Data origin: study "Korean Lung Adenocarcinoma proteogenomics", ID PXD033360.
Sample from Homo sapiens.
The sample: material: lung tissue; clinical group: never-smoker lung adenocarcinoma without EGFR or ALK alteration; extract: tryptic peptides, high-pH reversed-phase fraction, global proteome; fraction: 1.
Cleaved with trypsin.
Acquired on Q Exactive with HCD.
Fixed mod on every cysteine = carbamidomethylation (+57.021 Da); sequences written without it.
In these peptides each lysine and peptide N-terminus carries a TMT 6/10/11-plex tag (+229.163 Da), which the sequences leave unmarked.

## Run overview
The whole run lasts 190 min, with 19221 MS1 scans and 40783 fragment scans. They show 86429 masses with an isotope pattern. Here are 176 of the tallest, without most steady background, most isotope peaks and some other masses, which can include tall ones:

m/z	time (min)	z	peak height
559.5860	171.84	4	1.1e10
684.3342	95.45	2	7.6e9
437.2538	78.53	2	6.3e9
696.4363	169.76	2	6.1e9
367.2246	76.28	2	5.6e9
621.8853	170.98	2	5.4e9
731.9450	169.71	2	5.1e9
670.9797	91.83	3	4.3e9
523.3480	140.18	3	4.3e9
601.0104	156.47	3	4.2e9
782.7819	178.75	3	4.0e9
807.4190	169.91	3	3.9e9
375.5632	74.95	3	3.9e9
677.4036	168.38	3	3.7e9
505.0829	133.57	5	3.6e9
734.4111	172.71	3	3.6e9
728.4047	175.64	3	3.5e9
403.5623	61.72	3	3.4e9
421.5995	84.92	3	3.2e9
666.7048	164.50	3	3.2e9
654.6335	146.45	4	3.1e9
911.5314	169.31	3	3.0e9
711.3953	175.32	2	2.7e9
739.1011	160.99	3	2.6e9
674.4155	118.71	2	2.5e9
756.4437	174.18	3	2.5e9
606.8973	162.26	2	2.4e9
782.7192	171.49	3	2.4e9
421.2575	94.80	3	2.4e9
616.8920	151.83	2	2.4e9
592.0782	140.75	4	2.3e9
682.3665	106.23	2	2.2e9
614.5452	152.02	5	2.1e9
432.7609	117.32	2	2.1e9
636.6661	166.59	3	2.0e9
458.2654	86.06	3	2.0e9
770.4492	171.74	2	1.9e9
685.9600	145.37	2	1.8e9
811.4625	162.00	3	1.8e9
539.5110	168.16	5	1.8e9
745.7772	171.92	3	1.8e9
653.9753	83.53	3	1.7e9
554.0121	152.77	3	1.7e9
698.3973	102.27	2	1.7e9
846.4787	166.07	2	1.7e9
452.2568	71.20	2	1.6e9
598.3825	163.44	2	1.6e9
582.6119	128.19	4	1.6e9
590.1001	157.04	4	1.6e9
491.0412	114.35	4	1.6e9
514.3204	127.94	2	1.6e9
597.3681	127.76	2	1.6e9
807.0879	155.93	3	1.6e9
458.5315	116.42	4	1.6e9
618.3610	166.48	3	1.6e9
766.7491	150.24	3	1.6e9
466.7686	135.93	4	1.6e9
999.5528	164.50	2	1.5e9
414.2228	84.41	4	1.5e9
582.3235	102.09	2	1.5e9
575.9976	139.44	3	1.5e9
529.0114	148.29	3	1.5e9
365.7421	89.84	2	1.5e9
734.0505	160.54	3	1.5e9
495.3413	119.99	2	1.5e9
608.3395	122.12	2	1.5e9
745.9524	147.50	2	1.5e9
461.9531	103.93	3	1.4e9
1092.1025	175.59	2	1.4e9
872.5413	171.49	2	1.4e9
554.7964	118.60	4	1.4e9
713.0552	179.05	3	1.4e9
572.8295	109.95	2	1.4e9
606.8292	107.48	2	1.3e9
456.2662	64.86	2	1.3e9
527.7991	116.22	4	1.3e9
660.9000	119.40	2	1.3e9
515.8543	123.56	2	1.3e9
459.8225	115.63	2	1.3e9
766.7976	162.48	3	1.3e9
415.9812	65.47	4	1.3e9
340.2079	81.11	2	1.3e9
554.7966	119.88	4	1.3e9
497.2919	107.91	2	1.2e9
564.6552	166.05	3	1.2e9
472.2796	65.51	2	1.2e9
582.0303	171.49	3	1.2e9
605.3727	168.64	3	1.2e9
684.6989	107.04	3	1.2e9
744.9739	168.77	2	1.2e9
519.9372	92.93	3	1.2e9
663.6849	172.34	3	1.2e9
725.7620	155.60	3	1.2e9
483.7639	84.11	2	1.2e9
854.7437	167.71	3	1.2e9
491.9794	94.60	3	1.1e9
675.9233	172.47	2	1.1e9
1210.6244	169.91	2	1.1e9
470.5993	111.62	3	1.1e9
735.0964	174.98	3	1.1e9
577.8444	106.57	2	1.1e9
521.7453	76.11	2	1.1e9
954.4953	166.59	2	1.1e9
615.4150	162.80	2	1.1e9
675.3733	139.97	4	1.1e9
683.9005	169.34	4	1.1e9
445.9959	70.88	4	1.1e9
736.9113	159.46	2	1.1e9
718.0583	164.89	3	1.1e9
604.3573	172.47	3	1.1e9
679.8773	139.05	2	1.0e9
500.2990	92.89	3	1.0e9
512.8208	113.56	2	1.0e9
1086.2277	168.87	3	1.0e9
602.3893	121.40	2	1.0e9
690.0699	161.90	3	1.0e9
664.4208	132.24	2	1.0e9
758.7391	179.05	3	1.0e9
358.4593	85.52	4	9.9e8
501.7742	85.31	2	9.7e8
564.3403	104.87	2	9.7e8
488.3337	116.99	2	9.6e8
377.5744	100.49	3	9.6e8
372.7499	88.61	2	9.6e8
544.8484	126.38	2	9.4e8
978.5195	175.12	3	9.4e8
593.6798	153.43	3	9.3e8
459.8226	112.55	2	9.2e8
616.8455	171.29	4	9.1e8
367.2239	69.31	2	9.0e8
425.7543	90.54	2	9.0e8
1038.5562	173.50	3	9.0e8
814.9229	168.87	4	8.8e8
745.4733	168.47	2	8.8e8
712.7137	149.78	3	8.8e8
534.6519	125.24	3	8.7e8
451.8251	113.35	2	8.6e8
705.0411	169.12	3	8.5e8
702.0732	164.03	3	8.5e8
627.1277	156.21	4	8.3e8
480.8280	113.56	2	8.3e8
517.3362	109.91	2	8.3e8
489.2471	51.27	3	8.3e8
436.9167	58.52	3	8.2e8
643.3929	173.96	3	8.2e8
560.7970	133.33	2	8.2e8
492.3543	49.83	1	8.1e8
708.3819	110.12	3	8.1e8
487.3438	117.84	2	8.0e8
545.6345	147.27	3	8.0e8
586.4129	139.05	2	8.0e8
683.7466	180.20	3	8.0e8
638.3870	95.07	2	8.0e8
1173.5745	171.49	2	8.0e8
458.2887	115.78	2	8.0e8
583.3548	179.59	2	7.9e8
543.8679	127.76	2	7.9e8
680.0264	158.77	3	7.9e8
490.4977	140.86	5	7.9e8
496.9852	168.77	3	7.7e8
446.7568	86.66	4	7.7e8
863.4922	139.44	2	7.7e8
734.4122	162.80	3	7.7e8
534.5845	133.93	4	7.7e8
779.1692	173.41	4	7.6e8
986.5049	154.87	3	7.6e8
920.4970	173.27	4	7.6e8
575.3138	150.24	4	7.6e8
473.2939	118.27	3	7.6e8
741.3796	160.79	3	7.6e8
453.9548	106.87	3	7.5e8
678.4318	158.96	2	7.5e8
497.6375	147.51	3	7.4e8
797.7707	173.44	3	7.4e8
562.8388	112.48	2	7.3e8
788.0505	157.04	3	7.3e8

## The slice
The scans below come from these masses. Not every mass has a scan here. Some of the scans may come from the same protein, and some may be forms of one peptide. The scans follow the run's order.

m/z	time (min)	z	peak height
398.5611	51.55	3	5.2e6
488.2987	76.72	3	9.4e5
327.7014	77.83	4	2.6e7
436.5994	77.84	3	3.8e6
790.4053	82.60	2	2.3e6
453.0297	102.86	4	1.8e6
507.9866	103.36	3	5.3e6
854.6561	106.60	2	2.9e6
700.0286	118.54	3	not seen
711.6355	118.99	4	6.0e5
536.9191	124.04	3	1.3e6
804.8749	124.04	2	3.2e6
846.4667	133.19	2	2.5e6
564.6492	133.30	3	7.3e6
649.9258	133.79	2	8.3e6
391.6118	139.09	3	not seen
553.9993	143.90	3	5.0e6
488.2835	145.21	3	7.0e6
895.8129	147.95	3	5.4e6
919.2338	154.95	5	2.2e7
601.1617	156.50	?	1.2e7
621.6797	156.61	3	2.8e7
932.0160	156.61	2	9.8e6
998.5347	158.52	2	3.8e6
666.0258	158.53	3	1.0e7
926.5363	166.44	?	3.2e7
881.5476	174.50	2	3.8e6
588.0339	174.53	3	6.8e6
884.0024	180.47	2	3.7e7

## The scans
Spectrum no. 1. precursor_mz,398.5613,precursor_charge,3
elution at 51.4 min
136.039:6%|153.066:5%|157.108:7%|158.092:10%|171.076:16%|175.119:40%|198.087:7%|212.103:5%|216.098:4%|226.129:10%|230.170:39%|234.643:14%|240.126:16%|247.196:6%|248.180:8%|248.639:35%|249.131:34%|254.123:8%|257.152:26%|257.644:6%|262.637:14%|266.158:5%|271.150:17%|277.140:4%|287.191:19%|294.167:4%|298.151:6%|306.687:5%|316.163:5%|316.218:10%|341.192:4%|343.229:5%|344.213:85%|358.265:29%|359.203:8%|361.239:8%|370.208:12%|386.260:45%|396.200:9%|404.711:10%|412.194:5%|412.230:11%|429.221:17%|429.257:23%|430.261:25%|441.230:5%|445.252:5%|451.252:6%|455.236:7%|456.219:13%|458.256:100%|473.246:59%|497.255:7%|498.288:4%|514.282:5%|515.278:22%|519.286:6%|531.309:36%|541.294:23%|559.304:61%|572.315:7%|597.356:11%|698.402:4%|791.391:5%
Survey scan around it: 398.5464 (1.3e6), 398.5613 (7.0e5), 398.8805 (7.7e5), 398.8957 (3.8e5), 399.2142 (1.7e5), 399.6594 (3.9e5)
Putative peptide: GVPNEHRR
Chance of being right: 95%
Marked peaks: 175.119 (y1) | 234.643 (y3^2) | 404.711 (y6^2) | 287.191 (b1) | 386.260 (b2) | 597.356 (b4) | 157.108 (y1-H2O) | 158.092 (y1-NH3) | 451.252 (y3-NH3) | 226.129 (y3-NH3^2) | 791.391 (y6-NH3) | 396.200 (y6-NH3^2) | 358.265 (a2) | 230.170 (intact tag)

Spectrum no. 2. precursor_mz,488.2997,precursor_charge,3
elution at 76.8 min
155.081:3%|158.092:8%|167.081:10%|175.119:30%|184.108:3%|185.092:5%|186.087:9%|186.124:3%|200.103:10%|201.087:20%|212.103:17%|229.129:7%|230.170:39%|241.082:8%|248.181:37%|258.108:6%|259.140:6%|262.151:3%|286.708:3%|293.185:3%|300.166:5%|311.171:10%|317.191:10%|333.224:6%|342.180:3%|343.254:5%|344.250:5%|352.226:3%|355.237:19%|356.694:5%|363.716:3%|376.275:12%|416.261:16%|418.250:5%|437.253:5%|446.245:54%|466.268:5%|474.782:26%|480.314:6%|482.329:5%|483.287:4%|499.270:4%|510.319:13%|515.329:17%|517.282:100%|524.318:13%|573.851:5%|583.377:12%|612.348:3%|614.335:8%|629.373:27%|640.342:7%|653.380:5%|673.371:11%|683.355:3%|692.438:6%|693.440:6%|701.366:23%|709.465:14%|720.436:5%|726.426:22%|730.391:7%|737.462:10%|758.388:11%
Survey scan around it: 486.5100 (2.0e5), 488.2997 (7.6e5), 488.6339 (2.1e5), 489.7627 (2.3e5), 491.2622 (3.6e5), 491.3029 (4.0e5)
Putative peptide: RLTHPNVVAAR
Chance of being right: 98%
Marked peaks: 175.119 (y1) | 317.191 (y3) | 416.261 (y4) | 515.329 (y5) | 629.373 (y6) | 726.426 (y7) | 363.716 (y7^2) | 737.462 (b4) | 474.782 (b6^2) | 524.318 (b7^2) | 573.851 (b8^2) | 158.092 (y1-NH3) | 229.129 (y2-NH3) | 300.166 (y3-NH3) | 612.348 (y6-NH3) | 482.329 (b2-NH3) | 583.377 (b3-NH3) | 720.436 (b4-NH3) | 466.268 (b6-NH3^2) | 709.465 (a4) | 311.171 (internal PNV) | 230.170 (intact tag)

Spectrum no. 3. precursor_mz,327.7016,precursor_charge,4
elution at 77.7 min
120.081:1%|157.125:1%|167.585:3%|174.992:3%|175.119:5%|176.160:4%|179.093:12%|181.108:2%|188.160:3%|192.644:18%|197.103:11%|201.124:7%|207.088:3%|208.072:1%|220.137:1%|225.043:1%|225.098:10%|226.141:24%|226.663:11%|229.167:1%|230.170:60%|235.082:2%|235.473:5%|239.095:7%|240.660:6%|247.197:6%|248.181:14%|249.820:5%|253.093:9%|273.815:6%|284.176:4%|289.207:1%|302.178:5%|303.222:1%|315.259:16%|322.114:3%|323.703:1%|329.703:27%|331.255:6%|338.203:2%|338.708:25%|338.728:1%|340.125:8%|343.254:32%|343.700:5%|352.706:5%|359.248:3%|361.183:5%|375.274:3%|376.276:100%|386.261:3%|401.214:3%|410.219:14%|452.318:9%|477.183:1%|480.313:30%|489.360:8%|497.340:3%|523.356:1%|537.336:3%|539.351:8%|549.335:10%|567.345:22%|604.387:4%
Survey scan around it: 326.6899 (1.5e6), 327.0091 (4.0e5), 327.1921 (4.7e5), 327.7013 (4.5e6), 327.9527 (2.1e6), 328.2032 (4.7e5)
Putative peptide: LHSHDIK
Chance of being right: 99%
Marked peaks: 376.276 (y1) | 489.360 (y2) | 604.387 (y3) | 343.254 (b1) | 480.313 (b2) | 240.660 (b2^2) | 567.345 (b3) | 284.176 (b3^2) | 352.706 (b4^2) | 235.473 (b4^3) | 410.219 (b5^2) | 273.815 (b5^3) | 359.248 (y1-NH3) | 549.335 (b3-H2O) | 343.700 (b4-H2O^2) | 401.214 (b5-H2O^2) | 315.259 (a1) | 452.318 (a2) | 539.351 (a3) | 197.103 (internal HS-CO) | 207.088 (internal HS-H2O) | 225.098 (internal HS) | 253.093 (internal HD) | 322.114 (internal SHD-H2O) | 340.125 (internal SHD) | 477.183 (internal HSHD) | 230.170 (intact tag)

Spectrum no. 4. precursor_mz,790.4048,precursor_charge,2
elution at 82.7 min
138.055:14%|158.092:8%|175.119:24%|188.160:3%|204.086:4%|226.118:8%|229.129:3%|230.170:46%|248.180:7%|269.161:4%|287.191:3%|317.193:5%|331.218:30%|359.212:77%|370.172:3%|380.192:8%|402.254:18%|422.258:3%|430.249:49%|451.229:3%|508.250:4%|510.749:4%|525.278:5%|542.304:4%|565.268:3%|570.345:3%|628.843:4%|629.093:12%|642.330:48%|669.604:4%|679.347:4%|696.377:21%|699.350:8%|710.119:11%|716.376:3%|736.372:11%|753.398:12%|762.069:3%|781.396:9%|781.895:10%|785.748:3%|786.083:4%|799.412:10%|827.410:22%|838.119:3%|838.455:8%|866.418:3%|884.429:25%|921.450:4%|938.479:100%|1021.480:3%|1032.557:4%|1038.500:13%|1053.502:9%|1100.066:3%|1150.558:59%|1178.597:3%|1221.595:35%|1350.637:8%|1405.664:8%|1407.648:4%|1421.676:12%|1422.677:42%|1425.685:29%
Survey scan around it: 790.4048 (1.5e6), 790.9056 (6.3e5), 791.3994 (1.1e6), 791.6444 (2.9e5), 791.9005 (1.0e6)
Putative peptide: EAPDGQGPGPQAAR
Chance of being right: 99%
Marked peaks: 175.119 (y1) | 317.193 (y3) | 542.304 (y5) | 696.377 (y7) | 753.398 (y8) | 938.479 (y10) | 1053.502 (y11) | 1150.558 (y12) | 1221.595 (y13) | 359.212 (b1) | 430.249 (b2) | 642.330 (b4) | 699.350 (b5) | 827.410 (b6) | 884.429 (b7) | 1038.500 (b9) | 158.092 (y1-NH3) | 229.129 (y2-NH3) | 525.278 (y5-NH3) | 679.347 (y7-NH3) | 736.372 (y8-NH3) | 921.450 (y10-NH3) | 866.418 (b7-H2O) | 1021.480 (b9-NH3) | 331.218 (a1) | 402.254 (a2) | 799.412 (a6) | 781.396 (precursor-H2O^2) | 781.895 (precursor-NH3^2) | 226.118 (internal PQ) | 380.192 (internal PGPQ) | 451.229 (internal PGPQA) | 230.170 (intact tag)

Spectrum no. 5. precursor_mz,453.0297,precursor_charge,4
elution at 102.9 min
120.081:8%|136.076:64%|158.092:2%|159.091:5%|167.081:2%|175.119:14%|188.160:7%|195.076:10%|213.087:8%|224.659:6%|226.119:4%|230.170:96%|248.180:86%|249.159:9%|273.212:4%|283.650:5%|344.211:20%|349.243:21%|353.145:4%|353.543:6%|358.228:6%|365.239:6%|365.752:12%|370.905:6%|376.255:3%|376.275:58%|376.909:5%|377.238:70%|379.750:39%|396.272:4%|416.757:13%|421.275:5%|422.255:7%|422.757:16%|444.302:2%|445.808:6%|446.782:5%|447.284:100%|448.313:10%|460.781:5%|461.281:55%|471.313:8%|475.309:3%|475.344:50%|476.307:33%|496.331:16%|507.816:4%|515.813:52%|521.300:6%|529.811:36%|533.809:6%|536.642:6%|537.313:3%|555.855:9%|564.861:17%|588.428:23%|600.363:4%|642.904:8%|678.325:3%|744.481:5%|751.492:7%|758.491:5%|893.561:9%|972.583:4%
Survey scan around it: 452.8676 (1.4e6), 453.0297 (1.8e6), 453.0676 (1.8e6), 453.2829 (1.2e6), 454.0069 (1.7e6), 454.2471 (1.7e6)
Putative peptide: KGNYHYLVK
Chance of being right: 99%
Marked peaks: 376.275 (y1) | 475.344 (y2) | 588.428 (y3) | 751.492 (y4) | 758.491 (b3) | 379.750 (b3^2) | 461.281 (b4^2) | 529.811 (b5^2) | 353.543 (b5^3) | 521.300 (b5-NH3^2) | 136.076 (Imm-Y) | 230.170 (intact tag)

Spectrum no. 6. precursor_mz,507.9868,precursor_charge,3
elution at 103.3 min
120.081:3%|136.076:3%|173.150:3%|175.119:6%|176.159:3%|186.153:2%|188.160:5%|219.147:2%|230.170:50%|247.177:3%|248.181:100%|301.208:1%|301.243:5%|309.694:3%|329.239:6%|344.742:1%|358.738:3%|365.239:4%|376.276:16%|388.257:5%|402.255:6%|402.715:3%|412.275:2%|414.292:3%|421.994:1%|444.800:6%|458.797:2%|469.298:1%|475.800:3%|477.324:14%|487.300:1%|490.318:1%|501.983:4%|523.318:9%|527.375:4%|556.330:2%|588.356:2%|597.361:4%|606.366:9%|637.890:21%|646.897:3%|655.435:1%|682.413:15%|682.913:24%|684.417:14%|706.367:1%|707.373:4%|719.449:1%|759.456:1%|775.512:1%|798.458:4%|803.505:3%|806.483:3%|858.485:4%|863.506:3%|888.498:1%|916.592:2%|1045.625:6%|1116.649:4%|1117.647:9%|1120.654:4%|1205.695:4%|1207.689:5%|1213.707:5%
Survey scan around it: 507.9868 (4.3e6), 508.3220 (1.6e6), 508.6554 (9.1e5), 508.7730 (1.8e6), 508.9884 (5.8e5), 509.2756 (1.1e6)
Putative peptide: KESIETK
Chance of being right: 25%
Competing matches: KESITEK (confidence 15%); none of these (confidence 60%)
Marked peaks for the leading candidate: 376.276 (y1) | 477.324 (y2) | 606.366 (y3) | 719.449 (y4) | 806.483 (y5) | 358.738 (b2^2) | 803.505 (b3) | 402.255 (b3^2) | 916.592 (b4) | 458.797 (b4^2) | 1045.625 (b5) | 523.318 (b5^2) | 588.356 (y3-H2O) | 775.512 (a3) | 501.983 (precursor-H2O^3) | 230.170 (intact tag)

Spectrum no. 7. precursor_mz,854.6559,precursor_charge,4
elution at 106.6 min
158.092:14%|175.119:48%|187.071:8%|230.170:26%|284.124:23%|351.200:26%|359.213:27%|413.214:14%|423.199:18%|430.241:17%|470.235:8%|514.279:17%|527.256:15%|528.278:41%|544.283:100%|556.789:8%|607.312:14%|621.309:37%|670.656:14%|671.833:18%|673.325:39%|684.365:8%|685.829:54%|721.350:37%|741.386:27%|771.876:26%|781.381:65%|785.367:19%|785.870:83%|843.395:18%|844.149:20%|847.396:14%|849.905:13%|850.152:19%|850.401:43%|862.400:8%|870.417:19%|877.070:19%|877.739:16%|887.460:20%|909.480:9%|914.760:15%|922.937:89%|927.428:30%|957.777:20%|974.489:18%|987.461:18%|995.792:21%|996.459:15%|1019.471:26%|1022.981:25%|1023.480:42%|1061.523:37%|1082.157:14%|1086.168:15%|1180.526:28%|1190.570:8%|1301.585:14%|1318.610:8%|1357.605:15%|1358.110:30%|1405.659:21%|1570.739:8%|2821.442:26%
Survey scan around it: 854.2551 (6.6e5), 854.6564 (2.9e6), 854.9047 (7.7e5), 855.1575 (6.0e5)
Putative peptide: EWRGPAEGEEAEPADRSQESSTLEGGPSAR isolated at M+1
Chance of being right: 99%
Marked peaks: 175.119 (y1) | 430.241 (y4) | 544.283 (y6) | 673.325 (y7) | 887.460 (y9) | 974.489 (y10) | 1061.523 (y11) | 1190.570 (y12) | 1405.659 (y14) | 781.381 (y15^2) | 922.937 (y18^2) | 987.461 (y19^2) | 1022.981 (y20^2) | 1180.526 (y23^2) | 1357.605 (y27^2) | 1019.471 (y29^3) | 359.213 (b1) | 351.200 (b3^2) | 528.278 (b7^2) | 556.789 (b8^2) | 621.309 (b9^2) | 685.829 (b10^2) | 721.350 (b11^2) | 1570.739 (b12) | 785.870 (b12^2) | 927.428 (b15^2) | 670.656 (b16^3) | 785.367 (b19^3) | 843.395 (b21^3) | 877.070 (b22^3) | 914.760 (b23^3) | 957.777 (b24^3) | 995.792 (b26^3) | 158.092 (y1-NH3) | 413.214 (y4-NH3) | 470.235 (y5-NH3) | 527.256 (y6-NH3) | 1301.585 (y13-NH3) | 684.365 (b3-NH3) | 741.386 (b4-NH3) | 909.480 (b6-NH3) | 849.905 (precursor-H2O^4) | 850.152 (precursor-NH3^4) | 187.071 (internal EG) | 284.124 (internal PAD) | 230.170 (intact tag) | 850.401 (precursor-NH3^4 13C) | 1023.480 (y20^2 13C) | 1358.110 (y27^2 13C)

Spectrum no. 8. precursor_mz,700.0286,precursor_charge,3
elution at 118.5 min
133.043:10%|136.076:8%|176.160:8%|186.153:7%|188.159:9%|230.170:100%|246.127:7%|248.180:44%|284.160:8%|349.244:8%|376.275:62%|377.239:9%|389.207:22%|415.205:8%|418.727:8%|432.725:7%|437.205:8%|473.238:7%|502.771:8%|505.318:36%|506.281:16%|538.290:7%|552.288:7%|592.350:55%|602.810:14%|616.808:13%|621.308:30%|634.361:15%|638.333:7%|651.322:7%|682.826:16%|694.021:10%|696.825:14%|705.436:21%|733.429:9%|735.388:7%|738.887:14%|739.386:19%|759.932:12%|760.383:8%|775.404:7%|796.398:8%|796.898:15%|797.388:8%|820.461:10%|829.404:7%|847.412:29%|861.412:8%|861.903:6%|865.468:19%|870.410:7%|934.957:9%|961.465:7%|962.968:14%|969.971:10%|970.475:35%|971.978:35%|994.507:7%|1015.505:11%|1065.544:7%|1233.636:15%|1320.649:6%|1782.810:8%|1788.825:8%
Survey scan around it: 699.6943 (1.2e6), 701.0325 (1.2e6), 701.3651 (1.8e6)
Putative peptide: FEDRSPAAECLSEK isolated at M+1
Chance of being right: 99%
Marked peaks: 376.275 (y1) | 505.318 (y2) | 592.350 (y3) | 705.436 (y4) | 865.468 (y5) | 994.507 (y6) | 1065.544 (y7) | 1233.636 (y9) | 738.887 (y11^2) | 796.398 (y12^2) | 377.239 (b1) | 506.281 (b2) | 621.308 (b3) | 389.207 (b4^2) | 432.725 (b5^2) | 552.288 (b8^2) | 616.808 (b9^2) | 696.825 (b10^2) | 861.412 (b13^2) | 760.383 (b4-NH3) | 847.412 (b5-NH3) | 1015.505 (b7-NH3) | 349.244 (a1) | 694.021 (precursor-NH3^3) | 133.043 (Imm-C(cam)) | 230.170 (intact tag) | 739.386 (y11^2 13C) | 796.898 (y12^2 13C)

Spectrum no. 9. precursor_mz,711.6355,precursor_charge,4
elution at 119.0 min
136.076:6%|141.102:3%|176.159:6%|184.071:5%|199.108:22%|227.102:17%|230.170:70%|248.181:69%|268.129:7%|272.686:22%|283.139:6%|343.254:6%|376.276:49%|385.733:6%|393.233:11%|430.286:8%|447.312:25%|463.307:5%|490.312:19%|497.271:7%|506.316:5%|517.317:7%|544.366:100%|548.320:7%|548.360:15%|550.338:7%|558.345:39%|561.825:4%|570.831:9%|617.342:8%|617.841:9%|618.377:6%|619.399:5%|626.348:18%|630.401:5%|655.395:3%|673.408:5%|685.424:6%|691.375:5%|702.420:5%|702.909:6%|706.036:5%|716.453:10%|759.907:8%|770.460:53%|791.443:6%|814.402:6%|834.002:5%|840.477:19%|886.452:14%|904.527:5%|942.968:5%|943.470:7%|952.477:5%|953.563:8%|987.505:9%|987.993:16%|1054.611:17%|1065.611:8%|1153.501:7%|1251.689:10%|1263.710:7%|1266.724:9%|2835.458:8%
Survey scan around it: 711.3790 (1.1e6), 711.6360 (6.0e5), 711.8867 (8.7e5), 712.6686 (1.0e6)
Putative peptide: LSQPGQLM(ox)SQPSTASNSLPEPAK isolated at M+1
Chance of being right: 75%
Competing matches: LSQPGQLMSQP(ox)STASNSLPEPAK isolated at M+1 (confidence 10%); none of these (confidence 15%)
Marked peaks for the leading candidate: 376.276 (y1) | 447.312 (y2) | 544.366 (y3) | 272.686 (y3^2) | 673.408 (y4) | 770.460 (y5) | 385.733 (y5^2) | 343.254 (b1) | 430.286 (b2) | 558.345 (b3) | 655.395 (b4) | 840.477 (b6) | 953.563 (b7) | 1251.689 (b10-CH4SO) | 283.139 (internal QPG) | 230.170 (intact tag)

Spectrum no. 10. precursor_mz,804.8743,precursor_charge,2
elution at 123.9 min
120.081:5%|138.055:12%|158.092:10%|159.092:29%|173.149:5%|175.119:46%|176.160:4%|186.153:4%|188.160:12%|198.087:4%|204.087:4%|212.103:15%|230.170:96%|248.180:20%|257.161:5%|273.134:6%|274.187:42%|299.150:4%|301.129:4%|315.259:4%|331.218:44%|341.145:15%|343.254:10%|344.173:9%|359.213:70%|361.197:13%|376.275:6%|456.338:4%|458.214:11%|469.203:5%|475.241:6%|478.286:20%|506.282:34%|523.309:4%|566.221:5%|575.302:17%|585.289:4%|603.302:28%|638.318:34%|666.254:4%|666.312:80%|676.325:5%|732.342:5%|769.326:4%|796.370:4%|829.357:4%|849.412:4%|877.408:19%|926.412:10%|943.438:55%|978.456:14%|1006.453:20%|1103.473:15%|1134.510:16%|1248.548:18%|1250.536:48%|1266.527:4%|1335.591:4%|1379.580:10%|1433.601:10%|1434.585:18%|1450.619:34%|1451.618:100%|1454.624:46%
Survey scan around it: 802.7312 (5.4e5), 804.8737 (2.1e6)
Putative peptide: EFCPNEQNWR
Chance of being right: 99%
Marked peaks: 175.119 (y1) | 361.197 (y2) | 475.241 (y3) | 603.302 (y4) | 732.342 (y5) | 943.438 (y7) | 1103.473 (y8) | 1250.536 (y9) | 359.213 (b1) | 506.282 (b2) | 666.312 (b3) | 877.408 (b5) | 1006.453 (b6) | 1134.510 (b7) | 1248.548 (b8) | 158.092 (y1-NH3) | 344.173 (y2-NH3) | 458.214 (y3-NH3) | 585.289 (y4-H2O) | 829.357 (y6-NH3) | 926.412 (y7-NH3) | 331.218 (a1) | 478.286 (a2) | 638.318 (a3) | 849.412 (a5) | 978.456 (a6) | 212.103 (internal PN) | 273.134 (internal NW-CO) | 301.129 (internal NW) | 341.145 (internal PNE) | 469.203 (internal PNEQ) | 769.326 (internal PNEQNW) | 120.081 (Imm-F) | 159.092 (Imm-W) | 230.170 (intact tag)

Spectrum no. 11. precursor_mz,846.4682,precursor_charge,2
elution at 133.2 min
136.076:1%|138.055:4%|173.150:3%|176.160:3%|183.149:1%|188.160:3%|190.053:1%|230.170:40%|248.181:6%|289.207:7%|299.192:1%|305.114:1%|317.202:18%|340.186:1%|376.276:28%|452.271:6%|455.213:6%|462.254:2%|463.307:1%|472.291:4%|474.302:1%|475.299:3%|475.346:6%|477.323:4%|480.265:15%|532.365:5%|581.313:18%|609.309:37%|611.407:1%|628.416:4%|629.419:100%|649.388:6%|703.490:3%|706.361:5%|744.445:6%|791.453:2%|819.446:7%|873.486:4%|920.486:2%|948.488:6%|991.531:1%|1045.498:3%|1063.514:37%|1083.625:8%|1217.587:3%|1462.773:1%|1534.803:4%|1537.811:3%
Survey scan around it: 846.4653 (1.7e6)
Putative peptide: SYEPLEDPGVK
Chance of being right: 99%
Marked peaks: 376.276 (y1) | 475.346 (y2) | 532.365 (y3) | 629.419 (y4) | 744.445 (y5) | 873.486 (y6) | 1083.625 (y8) | 317.202 (b1) | 480.265 (b2) | 609.309 (b3) | 706.361 (b4) | 819.446 (b5) | 948.488 (b6) | 1063.514 (b7) | 1217.587 (b9) | 611.407 (y4-H2O) | 462.254 (b2-H2O) | 1045.498 (b7-H2O) | 289.207 (a1) | 452.271 (a2) | 581.313 (a3) | 791.453 (a5) | 920.486 (a6) | 340.186 (internal EPL) | 455.213 (internal PLED) | 136.076 (Imm-Y) | 230.170 (intact tag)

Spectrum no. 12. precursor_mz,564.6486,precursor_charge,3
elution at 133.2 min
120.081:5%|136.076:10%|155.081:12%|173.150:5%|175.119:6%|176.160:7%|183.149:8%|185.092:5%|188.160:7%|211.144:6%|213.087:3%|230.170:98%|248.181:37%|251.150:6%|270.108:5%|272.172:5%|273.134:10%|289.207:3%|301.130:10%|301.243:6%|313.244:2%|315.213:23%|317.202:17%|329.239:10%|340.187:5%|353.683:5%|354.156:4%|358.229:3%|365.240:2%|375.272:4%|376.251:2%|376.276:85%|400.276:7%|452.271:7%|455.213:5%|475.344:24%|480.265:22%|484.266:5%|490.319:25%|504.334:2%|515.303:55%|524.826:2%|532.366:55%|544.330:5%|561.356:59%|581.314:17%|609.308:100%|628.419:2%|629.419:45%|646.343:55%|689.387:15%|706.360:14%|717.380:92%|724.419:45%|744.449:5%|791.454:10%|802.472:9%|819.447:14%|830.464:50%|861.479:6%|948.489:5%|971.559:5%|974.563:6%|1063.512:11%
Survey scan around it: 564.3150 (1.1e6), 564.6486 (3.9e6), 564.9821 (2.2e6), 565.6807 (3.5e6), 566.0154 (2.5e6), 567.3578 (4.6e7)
Same neutral mass as scan 11, in a different charge state and at about the same time. Recurring here: that scan's b5, b6, b7, y1, y2, y3, y4 and y5.
Putative peptide: SYEPLEDPGVK
Chance of being right: 99%
Marked peaks: 376.276 (y1) | 475.344 (y2) | 532.366 (y3) | 629.419 (y4) | 315.213 (y4^2) | 744.449 (y5) | 317.202 (b1) | 480.265 (b2) | 609.308 (b3) | 706.360 (b4) | 819.447 (b5) | 948.489 (b6) | 1063.512 (b7) | 289.207 (a1) | 452.271 (a2) | 581.314 (a3) | 791.454 (a5) | 270.108 (internal DPG) | 340.187 (internal EPL) | 455.213 (internal PLED) | 136.076 (Imm-Y) | 230.170 (intact tag)

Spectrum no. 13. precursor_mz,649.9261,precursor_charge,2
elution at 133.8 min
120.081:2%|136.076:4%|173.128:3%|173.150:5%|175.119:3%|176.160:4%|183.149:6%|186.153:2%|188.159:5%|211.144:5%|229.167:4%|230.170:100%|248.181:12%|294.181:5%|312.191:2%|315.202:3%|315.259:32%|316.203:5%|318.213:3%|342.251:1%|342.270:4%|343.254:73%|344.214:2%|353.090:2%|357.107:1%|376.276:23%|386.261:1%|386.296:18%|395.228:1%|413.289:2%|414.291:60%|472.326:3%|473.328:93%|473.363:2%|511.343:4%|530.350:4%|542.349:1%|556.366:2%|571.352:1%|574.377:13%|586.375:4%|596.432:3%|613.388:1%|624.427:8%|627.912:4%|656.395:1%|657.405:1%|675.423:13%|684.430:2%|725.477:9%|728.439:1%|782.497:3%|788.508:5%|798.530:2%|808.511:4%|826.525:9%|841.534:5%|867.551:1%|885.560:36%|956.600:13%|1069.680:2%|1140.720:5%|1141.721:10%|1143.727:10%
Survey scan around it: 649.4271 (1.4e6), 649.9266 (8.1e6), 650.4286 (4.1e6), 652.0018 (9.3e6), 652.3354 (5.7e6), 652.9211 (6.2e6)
Putative peptide: LAPLTTPK
Chance of being right: 99%
Marked peaks: 376.276 (y1) | 473.328 (y2) | 574.377 (y3) | 675.423 (y4) | 788.508 (y5) | 885.560 (y6) | 956.600 (y7) | 343.254 (b1) | 414.291 (b2) | 511.343 (b3) | 624.427 (b4) | 725.477 (b5) | 826.525 (b6) | 556.366 (y3-H2O) | 867.551 (y6-H2O) | 808.511 (b6-H2O) | 315.259 (a1) | 386.296 (a2) | 596.432 (a4) | 798.530 (a6) | 183.149 (internal PL-CO) | 211.144 (internal PL) | 294.181 (internal PLT-H2O) | 312.191 (internal PLT) | 230.170 (intact tag)

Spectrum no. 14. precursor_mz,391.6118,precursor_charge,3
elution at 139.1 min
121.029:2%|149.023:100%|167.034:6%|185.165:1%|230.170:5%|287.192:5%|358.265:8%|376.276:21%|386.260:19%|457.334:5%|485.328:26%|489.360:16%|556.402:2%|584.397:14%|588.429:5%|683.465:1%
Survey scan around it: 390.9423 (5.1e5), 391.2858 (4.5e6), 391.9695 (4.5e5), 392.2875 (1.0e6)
Putative peptide: GVVVVIK isolated at M+1
Chance of being right: 99%
Marked peaks: 376.276 (y1) | 489.360 (y2) | 588.429 (y3) | 287.192 (b1) | 386.260 (b2) | 485.328 (b3) | 584.397 (b4) | 683.465 (b5) | 358.265 (a2) | 457.334 (a3) | 556.402 (a4) | 230.170 (intact tag)

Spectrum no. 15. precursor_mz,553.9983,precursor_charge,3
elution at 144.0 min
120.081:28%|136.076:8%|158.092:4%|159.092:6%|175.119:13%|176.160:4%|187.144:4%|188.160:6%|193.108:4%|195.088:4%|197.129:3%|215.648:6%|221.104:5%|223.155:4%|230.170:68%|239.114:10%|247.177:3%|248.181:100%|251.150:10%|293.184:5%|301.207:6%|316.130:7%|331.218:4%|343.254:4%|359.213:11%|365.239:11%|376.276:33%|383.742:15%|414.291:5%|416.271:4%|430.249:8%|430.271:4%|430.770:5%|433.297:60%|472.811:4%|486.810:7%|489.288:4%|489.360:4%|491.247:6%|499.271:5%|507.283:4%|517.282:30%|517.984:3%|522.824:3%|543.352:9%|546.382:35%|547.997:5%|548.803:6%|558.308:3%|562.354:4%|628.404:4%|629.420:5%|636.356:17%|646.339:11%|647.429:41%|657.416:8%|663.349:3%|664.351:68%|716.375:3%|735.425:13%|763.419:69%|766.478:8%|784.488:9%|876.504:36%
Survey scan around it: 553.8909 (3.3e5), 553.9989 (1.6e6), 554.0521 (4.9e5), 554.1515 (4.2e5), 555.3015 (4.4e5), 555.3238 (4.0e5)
Putative peptide: EASFVLHTIGK
Chance of being right: 99%
Marked peaks: 376.276 (y1) | 433.297 (y2) | 546.382 (y3) | 647.429 (y4) | 784.488 (y5) | 359.213 (b1) | 430.249 (b2) | 517.282 (b3) | 664.351 (b4) | 763.419 (b5) | 876.504 (b6) | 507.283 (b7^2) | 416.271 (y2-NH3) | 629.420 (y4-H2O) | 766.478 (y5-H2O) | 383.742 (y5-H2O^2) | 499.271 (b3-H2O) | 646.339 (b4-H2O) | 548.803 (b8-H2O^2) | 331.218 (a1) | 489.288 (a3) | 636.356 (a4) | 735.425 (a5) | 547.997 (precursor-H2O^3) | 221.104 (internal HT-H2O) | 223.155 (internal LH-CO) | 239.114 (internal HT) | 251.150 (internal LH) | 120.081 (Imm-F) | 230.170 (intact tag)

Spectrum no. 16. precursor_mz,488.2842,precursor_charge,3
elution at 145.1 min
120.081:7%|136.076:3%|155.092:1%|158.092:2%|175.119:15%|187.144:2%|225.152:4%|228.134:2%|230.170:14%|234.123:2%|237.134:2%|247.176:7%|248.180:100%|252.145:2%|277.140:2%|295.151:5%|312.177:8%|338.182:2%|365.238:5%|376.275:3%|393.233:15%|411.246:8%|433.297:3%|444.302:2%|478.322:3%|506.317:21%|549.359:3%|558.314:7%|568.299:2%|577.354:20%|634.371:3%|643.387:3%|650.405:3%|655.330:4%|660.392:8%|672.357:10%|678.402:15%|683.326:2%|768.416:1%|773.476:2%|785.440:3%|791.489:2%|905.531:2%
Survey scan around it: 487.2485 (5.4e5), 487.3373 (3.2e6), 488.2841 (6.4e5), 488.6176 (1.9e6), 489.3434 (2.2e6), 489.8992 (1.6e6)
Putative peptide: YLATLNFVHR
Chance of being right: 99%
Marked peaks: 175.119 (y1) | 312.177 (y2) | 411.246 (y3) | 558.314 (y4) | 672.357 (y5) | 785.440 (y6) | 393.233 (b1) | 506.317 (b2) | 577.354 (b3) | 678.402 (b4) | 791.489 (b5) | 905.531 (b6) | 158.092 (y1-NH3) | 295.151 (y2-NH3) | 655.330 (y5-NH3) | 768.416 (y6-NH3) | 660.392 (b4-H2O) | 773.476 (b5-H2O) | 365.238 (a1) | 478.322 (a2) | 549.359 (a3) | 650.405 (a4) | 228.134 (internal LN) | 237.134 (internal VH) | 120.081 (Imm-F) | 136.076 (Imm-Y) | 230.170 (intact tag)

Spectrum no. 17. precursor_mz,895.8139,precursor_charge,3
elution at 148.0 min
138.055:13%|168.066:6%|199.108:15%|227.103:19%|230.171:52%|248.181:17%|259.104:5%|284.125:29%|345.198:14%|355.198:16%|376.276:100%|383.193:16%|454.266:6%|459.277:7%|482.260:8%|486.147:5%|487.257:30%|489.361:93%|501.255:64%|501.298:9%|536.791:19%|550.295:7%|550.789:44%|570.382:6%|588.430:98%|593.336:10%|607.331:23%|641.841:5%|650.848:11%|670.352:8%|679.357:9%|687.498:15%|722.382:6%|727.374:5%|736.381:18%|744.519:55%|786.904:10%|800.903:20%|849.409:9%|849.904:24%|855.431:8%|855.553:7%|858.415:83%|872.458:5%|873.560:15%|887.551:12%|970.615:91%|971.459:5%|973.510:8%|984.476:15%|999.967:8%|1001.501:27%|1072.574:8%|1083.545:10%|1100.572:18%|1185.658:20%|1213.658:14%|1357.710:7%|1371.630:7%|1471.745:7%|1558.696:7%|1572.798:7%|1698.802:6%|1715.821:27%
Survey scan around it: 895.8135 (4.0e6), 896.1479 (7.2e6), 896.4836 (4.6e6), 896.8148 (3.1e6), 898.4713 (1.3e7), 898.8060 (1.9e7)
Putative peptide: DRWGQEVISGNEDPEGVVLK
Chance of being right: 99%
Marked peaks: 376.276 (y1) | 489.361 (y2) | 588.430 (y3) | 687.498 (y4) | 744.519 (y5) | 873.560 (y6) | 970.615 (y7) | 345.198 (b1) | 501.298 (b2) | 872.458 (b5) | 1001.501 (b6) | 501.255 (b6^2) | 1100.572 (b7) | 550.789 (b7^2) | 1213.658 (b8) | 607.331 (b8^2) | 650.848 (b9^2) | 1357.710 (b10) | 679.357 (b10^2) | 1471.745 (b11) | 736.381 (b11^2) | 800.903 (b12^2) | 1715.821 (b13) | 858.415 (b13^2) | 971.459 (b15^2) | 999.967 (b16^2) | 855.553 (y6-H2O) | 670.352 (b3-NH3) | 727.374 (b4-NH3) | 855.431 (b5-NH3) | 984.476 (b6-NH3) | 1083.545 (b7-NH3) | 641.841 (b9-H2O^2) | 1698.802 (b13-NH3) | 849.409 (b13-H2O^2) | 849.904 (b13-NH3^2) | 973.510 (a6) | 1072.574 (a7) | 1185.658 (a8) | 199.108 (internal PE-CO) | 227.103 (internal PE) | 259.104 (internal SGN) | 284.125 (internal PEG) | 383.193 (internal PEGV) | 482.260 (internal PEGVV) | 230.171 (intact tag)

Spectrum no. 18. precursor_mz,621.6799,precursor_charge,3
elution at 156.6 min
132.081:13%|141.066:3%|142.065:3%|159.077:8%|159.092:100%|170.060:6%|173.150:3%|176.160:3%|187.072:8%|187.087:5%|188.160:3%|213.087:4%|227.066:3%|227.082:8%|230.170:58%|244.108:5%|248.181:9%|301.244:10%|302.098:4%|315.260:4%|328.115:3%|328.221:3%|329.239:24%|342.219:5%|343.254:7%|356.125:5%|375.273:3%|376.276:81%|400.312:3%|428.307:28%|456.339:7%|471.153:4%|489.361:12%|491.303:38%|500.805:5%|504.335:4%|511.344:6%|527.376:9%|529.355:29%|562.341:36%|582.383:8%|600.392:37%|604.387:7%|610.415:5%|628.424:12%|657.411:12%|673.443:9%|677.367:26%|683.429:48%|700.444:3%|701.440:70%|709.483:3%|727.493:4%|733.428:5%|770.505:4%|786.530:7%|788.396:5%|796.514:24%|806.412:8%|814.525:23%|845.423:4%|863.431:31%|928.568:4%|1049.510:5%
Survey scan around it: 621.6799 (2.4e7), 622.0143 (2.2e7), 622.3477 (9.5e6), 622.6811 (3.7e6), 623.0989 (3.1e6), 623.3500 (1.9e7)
Putative peptide: VVTATLWGEDADK
Chance of being right: 99%
Marked peaks: 376.276 (y1) | 491.303 (y2) | 562.341 (y3) | 677.367 (y4) | 806.412 (y5) | 863.431 (y6) | 1049.510 (y7) | 329.239 (b1) | 428.307 (b2) | 529.355 (b3) | 600.392 (b4) | 701.440 (b5) | 814.525 (b6) | 788.396 (y5-H2O) | 845.423 (y6-H2O) | 511.344 (b3-H2O) | 582.383 (b4-H2O) | 683.429 (b5-H2O) | 796.514 (b6-H2O) | 301.244 (a1) | 400.312 (a2) | 673.443 (a5) | 786.530 (a6) | 159.077 (internal GE-CO) | 187.072 (internal GE) | 244.108 (internal WG) | 302.098 (internal GED) | 159.092 (Imm-W) | 230.170 (intact tag)

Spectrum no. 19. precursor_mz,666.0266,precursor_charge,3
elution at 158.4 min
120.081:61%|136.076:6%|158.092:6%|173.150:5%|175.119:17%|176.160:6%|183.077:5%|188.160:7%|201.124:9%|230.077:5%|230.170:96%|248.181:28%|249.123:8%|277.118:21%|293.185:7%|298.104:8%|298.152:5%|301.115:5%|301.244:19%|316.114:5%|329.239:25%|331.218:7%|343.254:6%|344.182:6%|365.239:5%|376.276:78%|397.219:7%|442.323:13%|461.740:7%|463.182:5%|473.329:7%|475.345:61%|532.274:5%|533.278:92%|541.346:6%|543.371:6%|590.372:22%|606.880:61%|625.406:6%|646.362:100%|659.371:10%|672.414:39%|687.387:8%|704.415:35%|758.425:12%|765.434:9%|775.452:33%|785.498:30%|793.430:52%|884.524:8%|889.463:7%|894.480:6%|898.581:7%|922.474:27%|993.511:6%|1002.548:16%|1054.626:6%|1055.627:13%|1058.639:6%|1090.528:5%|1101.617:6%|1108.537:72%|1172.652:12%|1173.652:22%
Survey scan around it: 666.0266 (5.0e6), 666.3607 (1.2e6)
Putative peptide: TSDIFEADIANDVK
Chance of being right: 99%
Marked peaks: 376.276 (y1) | 475.345 (y2) | 590.372 (y3) | 704.415 (y4) | 775.452 (y5) | 331.218 (b1) | 533.278 (b3) | 646.362 (b4) | 793.430 (b5) | 922.474 (b6) | 993.511 (b7) | 1108.537 (b8) | 687.387 (y4-NH3) | 758.425 (y5-NH3) | 1090.528 (b8-H2O) | 765.434 (a5) | 894.480 (a6) | 230.077 (internal ND) | 249.123 (internal FE-CO) | 277.118 (internal FE) | 298.104 (internal EAD-H2O) | 301.115 (internal AND) | 316.114 (internal EAD) | 463.182 (internal FEAD) | 120.081 (Imm-F) | 230.170 (intact tag)

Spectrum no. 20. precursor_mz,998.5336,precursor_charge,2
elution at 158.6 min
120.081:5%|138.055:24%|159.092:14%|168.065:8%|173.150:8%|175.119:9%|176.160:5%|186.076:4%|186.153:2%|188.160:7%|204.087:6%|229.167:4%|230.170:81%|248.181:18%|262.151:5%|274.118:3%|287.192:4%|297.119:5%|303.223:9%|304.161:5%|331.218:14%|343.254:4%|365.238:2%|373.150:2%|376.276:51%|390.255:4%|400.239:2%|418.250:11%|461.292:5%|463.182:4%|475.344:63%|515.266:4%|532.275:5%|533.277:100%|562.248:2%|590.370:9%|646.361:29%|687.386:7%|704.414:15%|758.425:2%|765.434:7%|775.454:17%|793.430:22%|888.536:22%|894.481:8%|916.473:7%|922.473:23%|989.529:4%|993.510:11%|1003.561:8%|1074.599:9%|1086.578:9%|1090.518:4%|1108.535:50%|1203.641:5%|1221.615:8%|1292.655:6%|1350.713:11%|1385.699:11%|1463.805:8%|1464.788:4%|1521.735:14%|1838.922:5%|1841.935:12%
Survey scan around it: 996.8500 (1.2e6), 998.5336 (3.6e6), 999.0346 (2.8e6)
The same neutral mass as scan 19, in a different charge state and at about the same time. The peaks in common include that scan's b6, b7, b8, y1, y2, y3, y4 and y5.
Putative peptide: TSDIFEADIANDVK
Chance of being right: 99%
Marked peaks: 376.276 (y1) | 475.344 (y2) | 590.370 (y3) | 704.414 (y4) | 775.454 (y5) | 888.536 (y6) | 1003.561 (y7) | 1074.599 (y8) | 1203.641 (y9) | 1350.713 (y10) | 1463.805 (y11) | 331.218 (b1) | 418.250 (b2) | 533.277 (b3) | 646.361 (b4) | 793.430 (b5) | 922.473 (b6) | 993.510 (b7) | 1108.535 (b8) | 1221.615 (b9) | 1292.655 (b10) | 1521.735 (b12) | 687.386 (y4-NH3) | 758.425 (y5-NH3) | 400.239 (b2-H2O) | 515.266 (b3-H2O) | 1090.518 (b8-H2O) | 303.223 (a1) | 390.255 (a2) | 765.434 (a5) | 894.481 (a6) | 989.529 (precursor-H2O^2) | 463.182 (internal FEAD) | 120.081 (Imm-F) | 230.170 (intact tag)

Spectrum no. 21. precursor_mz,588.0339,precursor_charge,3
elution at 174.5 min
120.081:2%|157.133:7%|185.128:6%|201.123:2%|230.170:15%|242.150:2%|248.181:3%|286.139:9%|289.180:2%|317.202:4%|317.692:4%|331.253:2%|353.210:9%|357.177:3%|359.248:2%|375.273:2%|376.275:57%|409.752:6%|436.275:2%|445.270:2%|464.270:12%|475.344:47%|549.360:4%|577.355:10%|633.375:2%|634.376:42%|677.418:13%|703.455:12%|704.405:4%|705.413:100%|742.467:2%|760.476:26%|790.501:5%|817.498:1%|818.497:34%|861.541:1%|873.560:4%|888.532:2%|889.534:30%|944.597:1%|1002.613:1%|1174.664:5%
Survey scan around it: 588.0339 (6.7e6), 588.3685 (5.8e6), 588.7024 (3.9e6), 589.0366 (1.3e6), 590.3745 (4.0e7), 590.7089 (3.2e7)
Putative peptide: SFIGAIAIGDLVK
Chance of being right: 99%
Marked peaks: 376.275 (y1) | 475.344 (y2) | 703.455 (y4) | 760.476 (y5) | 873.560 (y6) | 944.597 (y7) | 317.202 (b1) | 464.270 (b2) | 577.355 (b3) | 634.376 (b4) | 705.413 (b5) | 818.497 (b6) | 889.534 (b7) | 1002.613 (b8) | 1174.664 (b10) | 359.248 (y1-NH3) | 742.467 (y5-H2O) | 436.275 (a2) | 549.360 (a3) | 677.418 (a5) | 790.501 (a6) | 861.541 (a7) | 157.133 (internal AI-CO) | 185.128 (internal AI) | 242.150 (internal IGA) | 286.139 (internal IGD) | 357.177 (internal AIGD) | 120.081 (Imm-F) | 230.170 (intact tag)

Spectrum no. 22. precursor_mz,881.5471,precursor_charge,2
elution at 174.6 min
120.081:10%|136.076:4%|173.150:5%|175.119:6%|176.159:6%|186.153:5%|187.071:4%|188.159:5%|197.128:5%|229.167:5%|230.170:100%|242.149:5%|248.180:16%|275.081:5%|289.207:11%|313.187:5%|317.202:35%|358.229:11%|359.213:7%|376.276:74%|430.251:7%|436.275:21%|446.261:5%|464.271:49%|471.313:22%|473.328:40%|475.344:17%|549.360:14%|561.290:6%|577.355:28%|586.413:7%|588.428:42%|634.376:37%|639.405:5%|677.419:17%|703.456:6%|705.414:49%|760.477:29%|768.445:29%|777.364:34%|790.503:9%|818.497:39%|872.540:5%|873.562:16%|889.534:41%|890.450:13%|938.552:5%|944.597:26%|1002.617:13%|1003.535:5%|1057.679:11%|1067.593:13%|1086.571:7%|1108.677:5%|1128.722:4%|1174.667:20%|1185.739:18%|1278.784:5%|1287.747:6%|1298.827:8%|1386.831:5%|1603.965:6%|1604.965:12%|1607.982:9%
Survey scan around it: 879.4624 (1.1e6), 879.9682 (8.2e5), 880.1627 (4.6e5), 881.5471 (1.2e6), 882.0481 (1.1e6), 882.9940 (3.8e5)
The same neutral mass as scan 21, in a different charge state and at about the same time. Recurring here: scan 21's b8, b10, y1, y2, y4, y5, y6 and y7.
Putative peptide: SFIGAIAIGDLVK
Chance of being right: 99%
Marked peaks: 376.276 (y1) | 475.344 (y2) | 588.428 (y3) | 703.456 (y4) | 760.477 (y5) | 873.562 (y6) | 944.597 (y7) | 1057.679 (y8) | 1128.722 (y9) | 1185.739 (y10) | 1298.827 (y11) | 317.202 (b1) | 464.271 (b2) | 577.355 (b3) | 634.376 (b4) | 705.414 (b5) | 818.497 (b6) | 889.534 (b7) | 1002.617 (b8) | 1174.667 (b10) | 1287.747 (b11) | 1386.831 (b12) | 446.261 (b2-H2O) | 289.207 (a1) | 436.275 (a2) | 549.360 (a3) | 677.419 (a5) | 790.503 (a6) | 872.540 (precursor-H2O^2) | 242.149 (internal IGA) | 313.187 (internal GAIA) | 120.081 (Imm-F) | 230.170 (intact tag)

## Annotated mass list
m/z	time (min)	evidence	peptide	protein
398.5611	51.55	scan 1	GVPNEHRR	SARG
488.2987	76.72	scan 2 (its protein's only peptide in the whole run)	RLTHPNVVAAR	IKBKB (rests on one peptide)
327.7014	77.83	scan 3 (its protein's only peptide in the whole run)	LHSHDIK	SDF2L1 (rests on one peptide)
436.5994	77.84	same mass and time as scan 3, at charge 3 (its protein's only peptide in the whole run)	LHSHDIK	SDF2L1 (rests on one peptide)
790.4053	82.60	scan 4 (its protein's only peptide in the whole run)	EAPDGQGPGPQAAR	PPP1R12C (rests on one peptide)
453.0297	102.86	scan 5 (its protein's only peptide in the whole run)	KGNYHYLVK	CHD3 (rests on one peptide)
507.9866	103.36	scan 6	KESIETK (only a guess)	-
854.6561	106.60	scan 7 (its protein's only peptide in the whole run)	EWRGPAEGEEAEPADRSQESSTLEGGPSAR isolated at M+1	PPP1R12C (rests on one peptide)
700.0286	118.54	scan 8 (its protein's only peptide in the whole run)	FEDRSPAAECLSEK isolated at M+1	TRAP1 (rests on one peptide)
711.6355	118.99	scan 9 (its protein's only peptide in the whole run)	LSQPGQLM(ox)SQPSTASNSLPEPAK isolated at M+1 (site uncertain)	IKBKB (rests on one peptide)
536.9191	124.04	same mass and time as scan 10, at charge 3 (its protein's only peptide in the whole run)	EFCPNEQNWR	DNAJA4 (rests on one peptide)
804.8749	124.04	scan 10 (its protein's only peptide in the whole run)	EFCPNEQNWR	DNAJA4 (rests on one peptide)
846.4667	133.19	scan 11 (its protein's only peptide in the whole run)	SYEPLEDPGVK	TALDO1 (rests on one peptide)
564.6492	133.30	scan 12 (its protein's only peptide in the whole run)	SYEPLEDPGVK	TALDO1 (rests on one peptide)
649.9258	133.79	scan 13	LAPLTTPK	SARG
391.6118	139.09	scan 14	GVVVVIK isolated at M+1	RPL28
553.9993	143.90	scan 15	EASFVLHTIGK	RPS6KA1
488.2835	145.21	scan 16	YLATLNFVHR	DDR1
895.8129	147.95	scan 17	DRWGQEVISGNEDPEGVVLK	DDR1
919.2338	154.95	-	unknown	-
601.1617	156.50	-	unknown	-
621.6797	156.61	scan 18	VVTATLWGEDADK	RPA1
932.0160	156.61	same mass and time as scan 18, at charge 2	VVTATLWGEDADK	RPA1
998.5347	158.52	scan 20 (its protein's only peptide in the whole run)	TSDIFEADIANDVK	URI1 (rests on one peptide)
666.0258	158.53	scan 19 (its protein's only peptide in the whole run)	TSDIFEADIANDVK	URI1 (rests on one peptide)
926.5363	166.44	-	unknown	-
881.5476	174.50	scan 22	SFIGAIAIGDLVK	CCT2
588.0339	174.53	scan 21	SFIGAIAIGDLVK	CCT2
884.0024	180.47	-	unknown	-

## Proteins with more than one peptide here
- Scans 1 and 13: 2 peptides of Specifically androgen-regulated gene protein (SARG, Q9BW04). These scans cover residues 290-297 and 583-590 of its 601 residues.
- Scans 2 and 9: 2 peptides of Inhibitor of nuclear factor kappa-B kinase subunit beta (IKBKB, O14920). These scans cover residues 67-77 and 681-703 of its 756 residues.
- Scans 4 and 7: 2 peptides of Protein phosphatase 1 regulatory subunit 12C (PPP1R12C, Q9BZL4). These scans cover residues 610-623 and 631-660 of its 782 residues.
- Scans 16 and 17: 2 peptides of Epithelial discoidin domain-containing receptor 1 (DDR1, Q08345). These scans cover residues 134-153 and 756-765 of its 913 residues.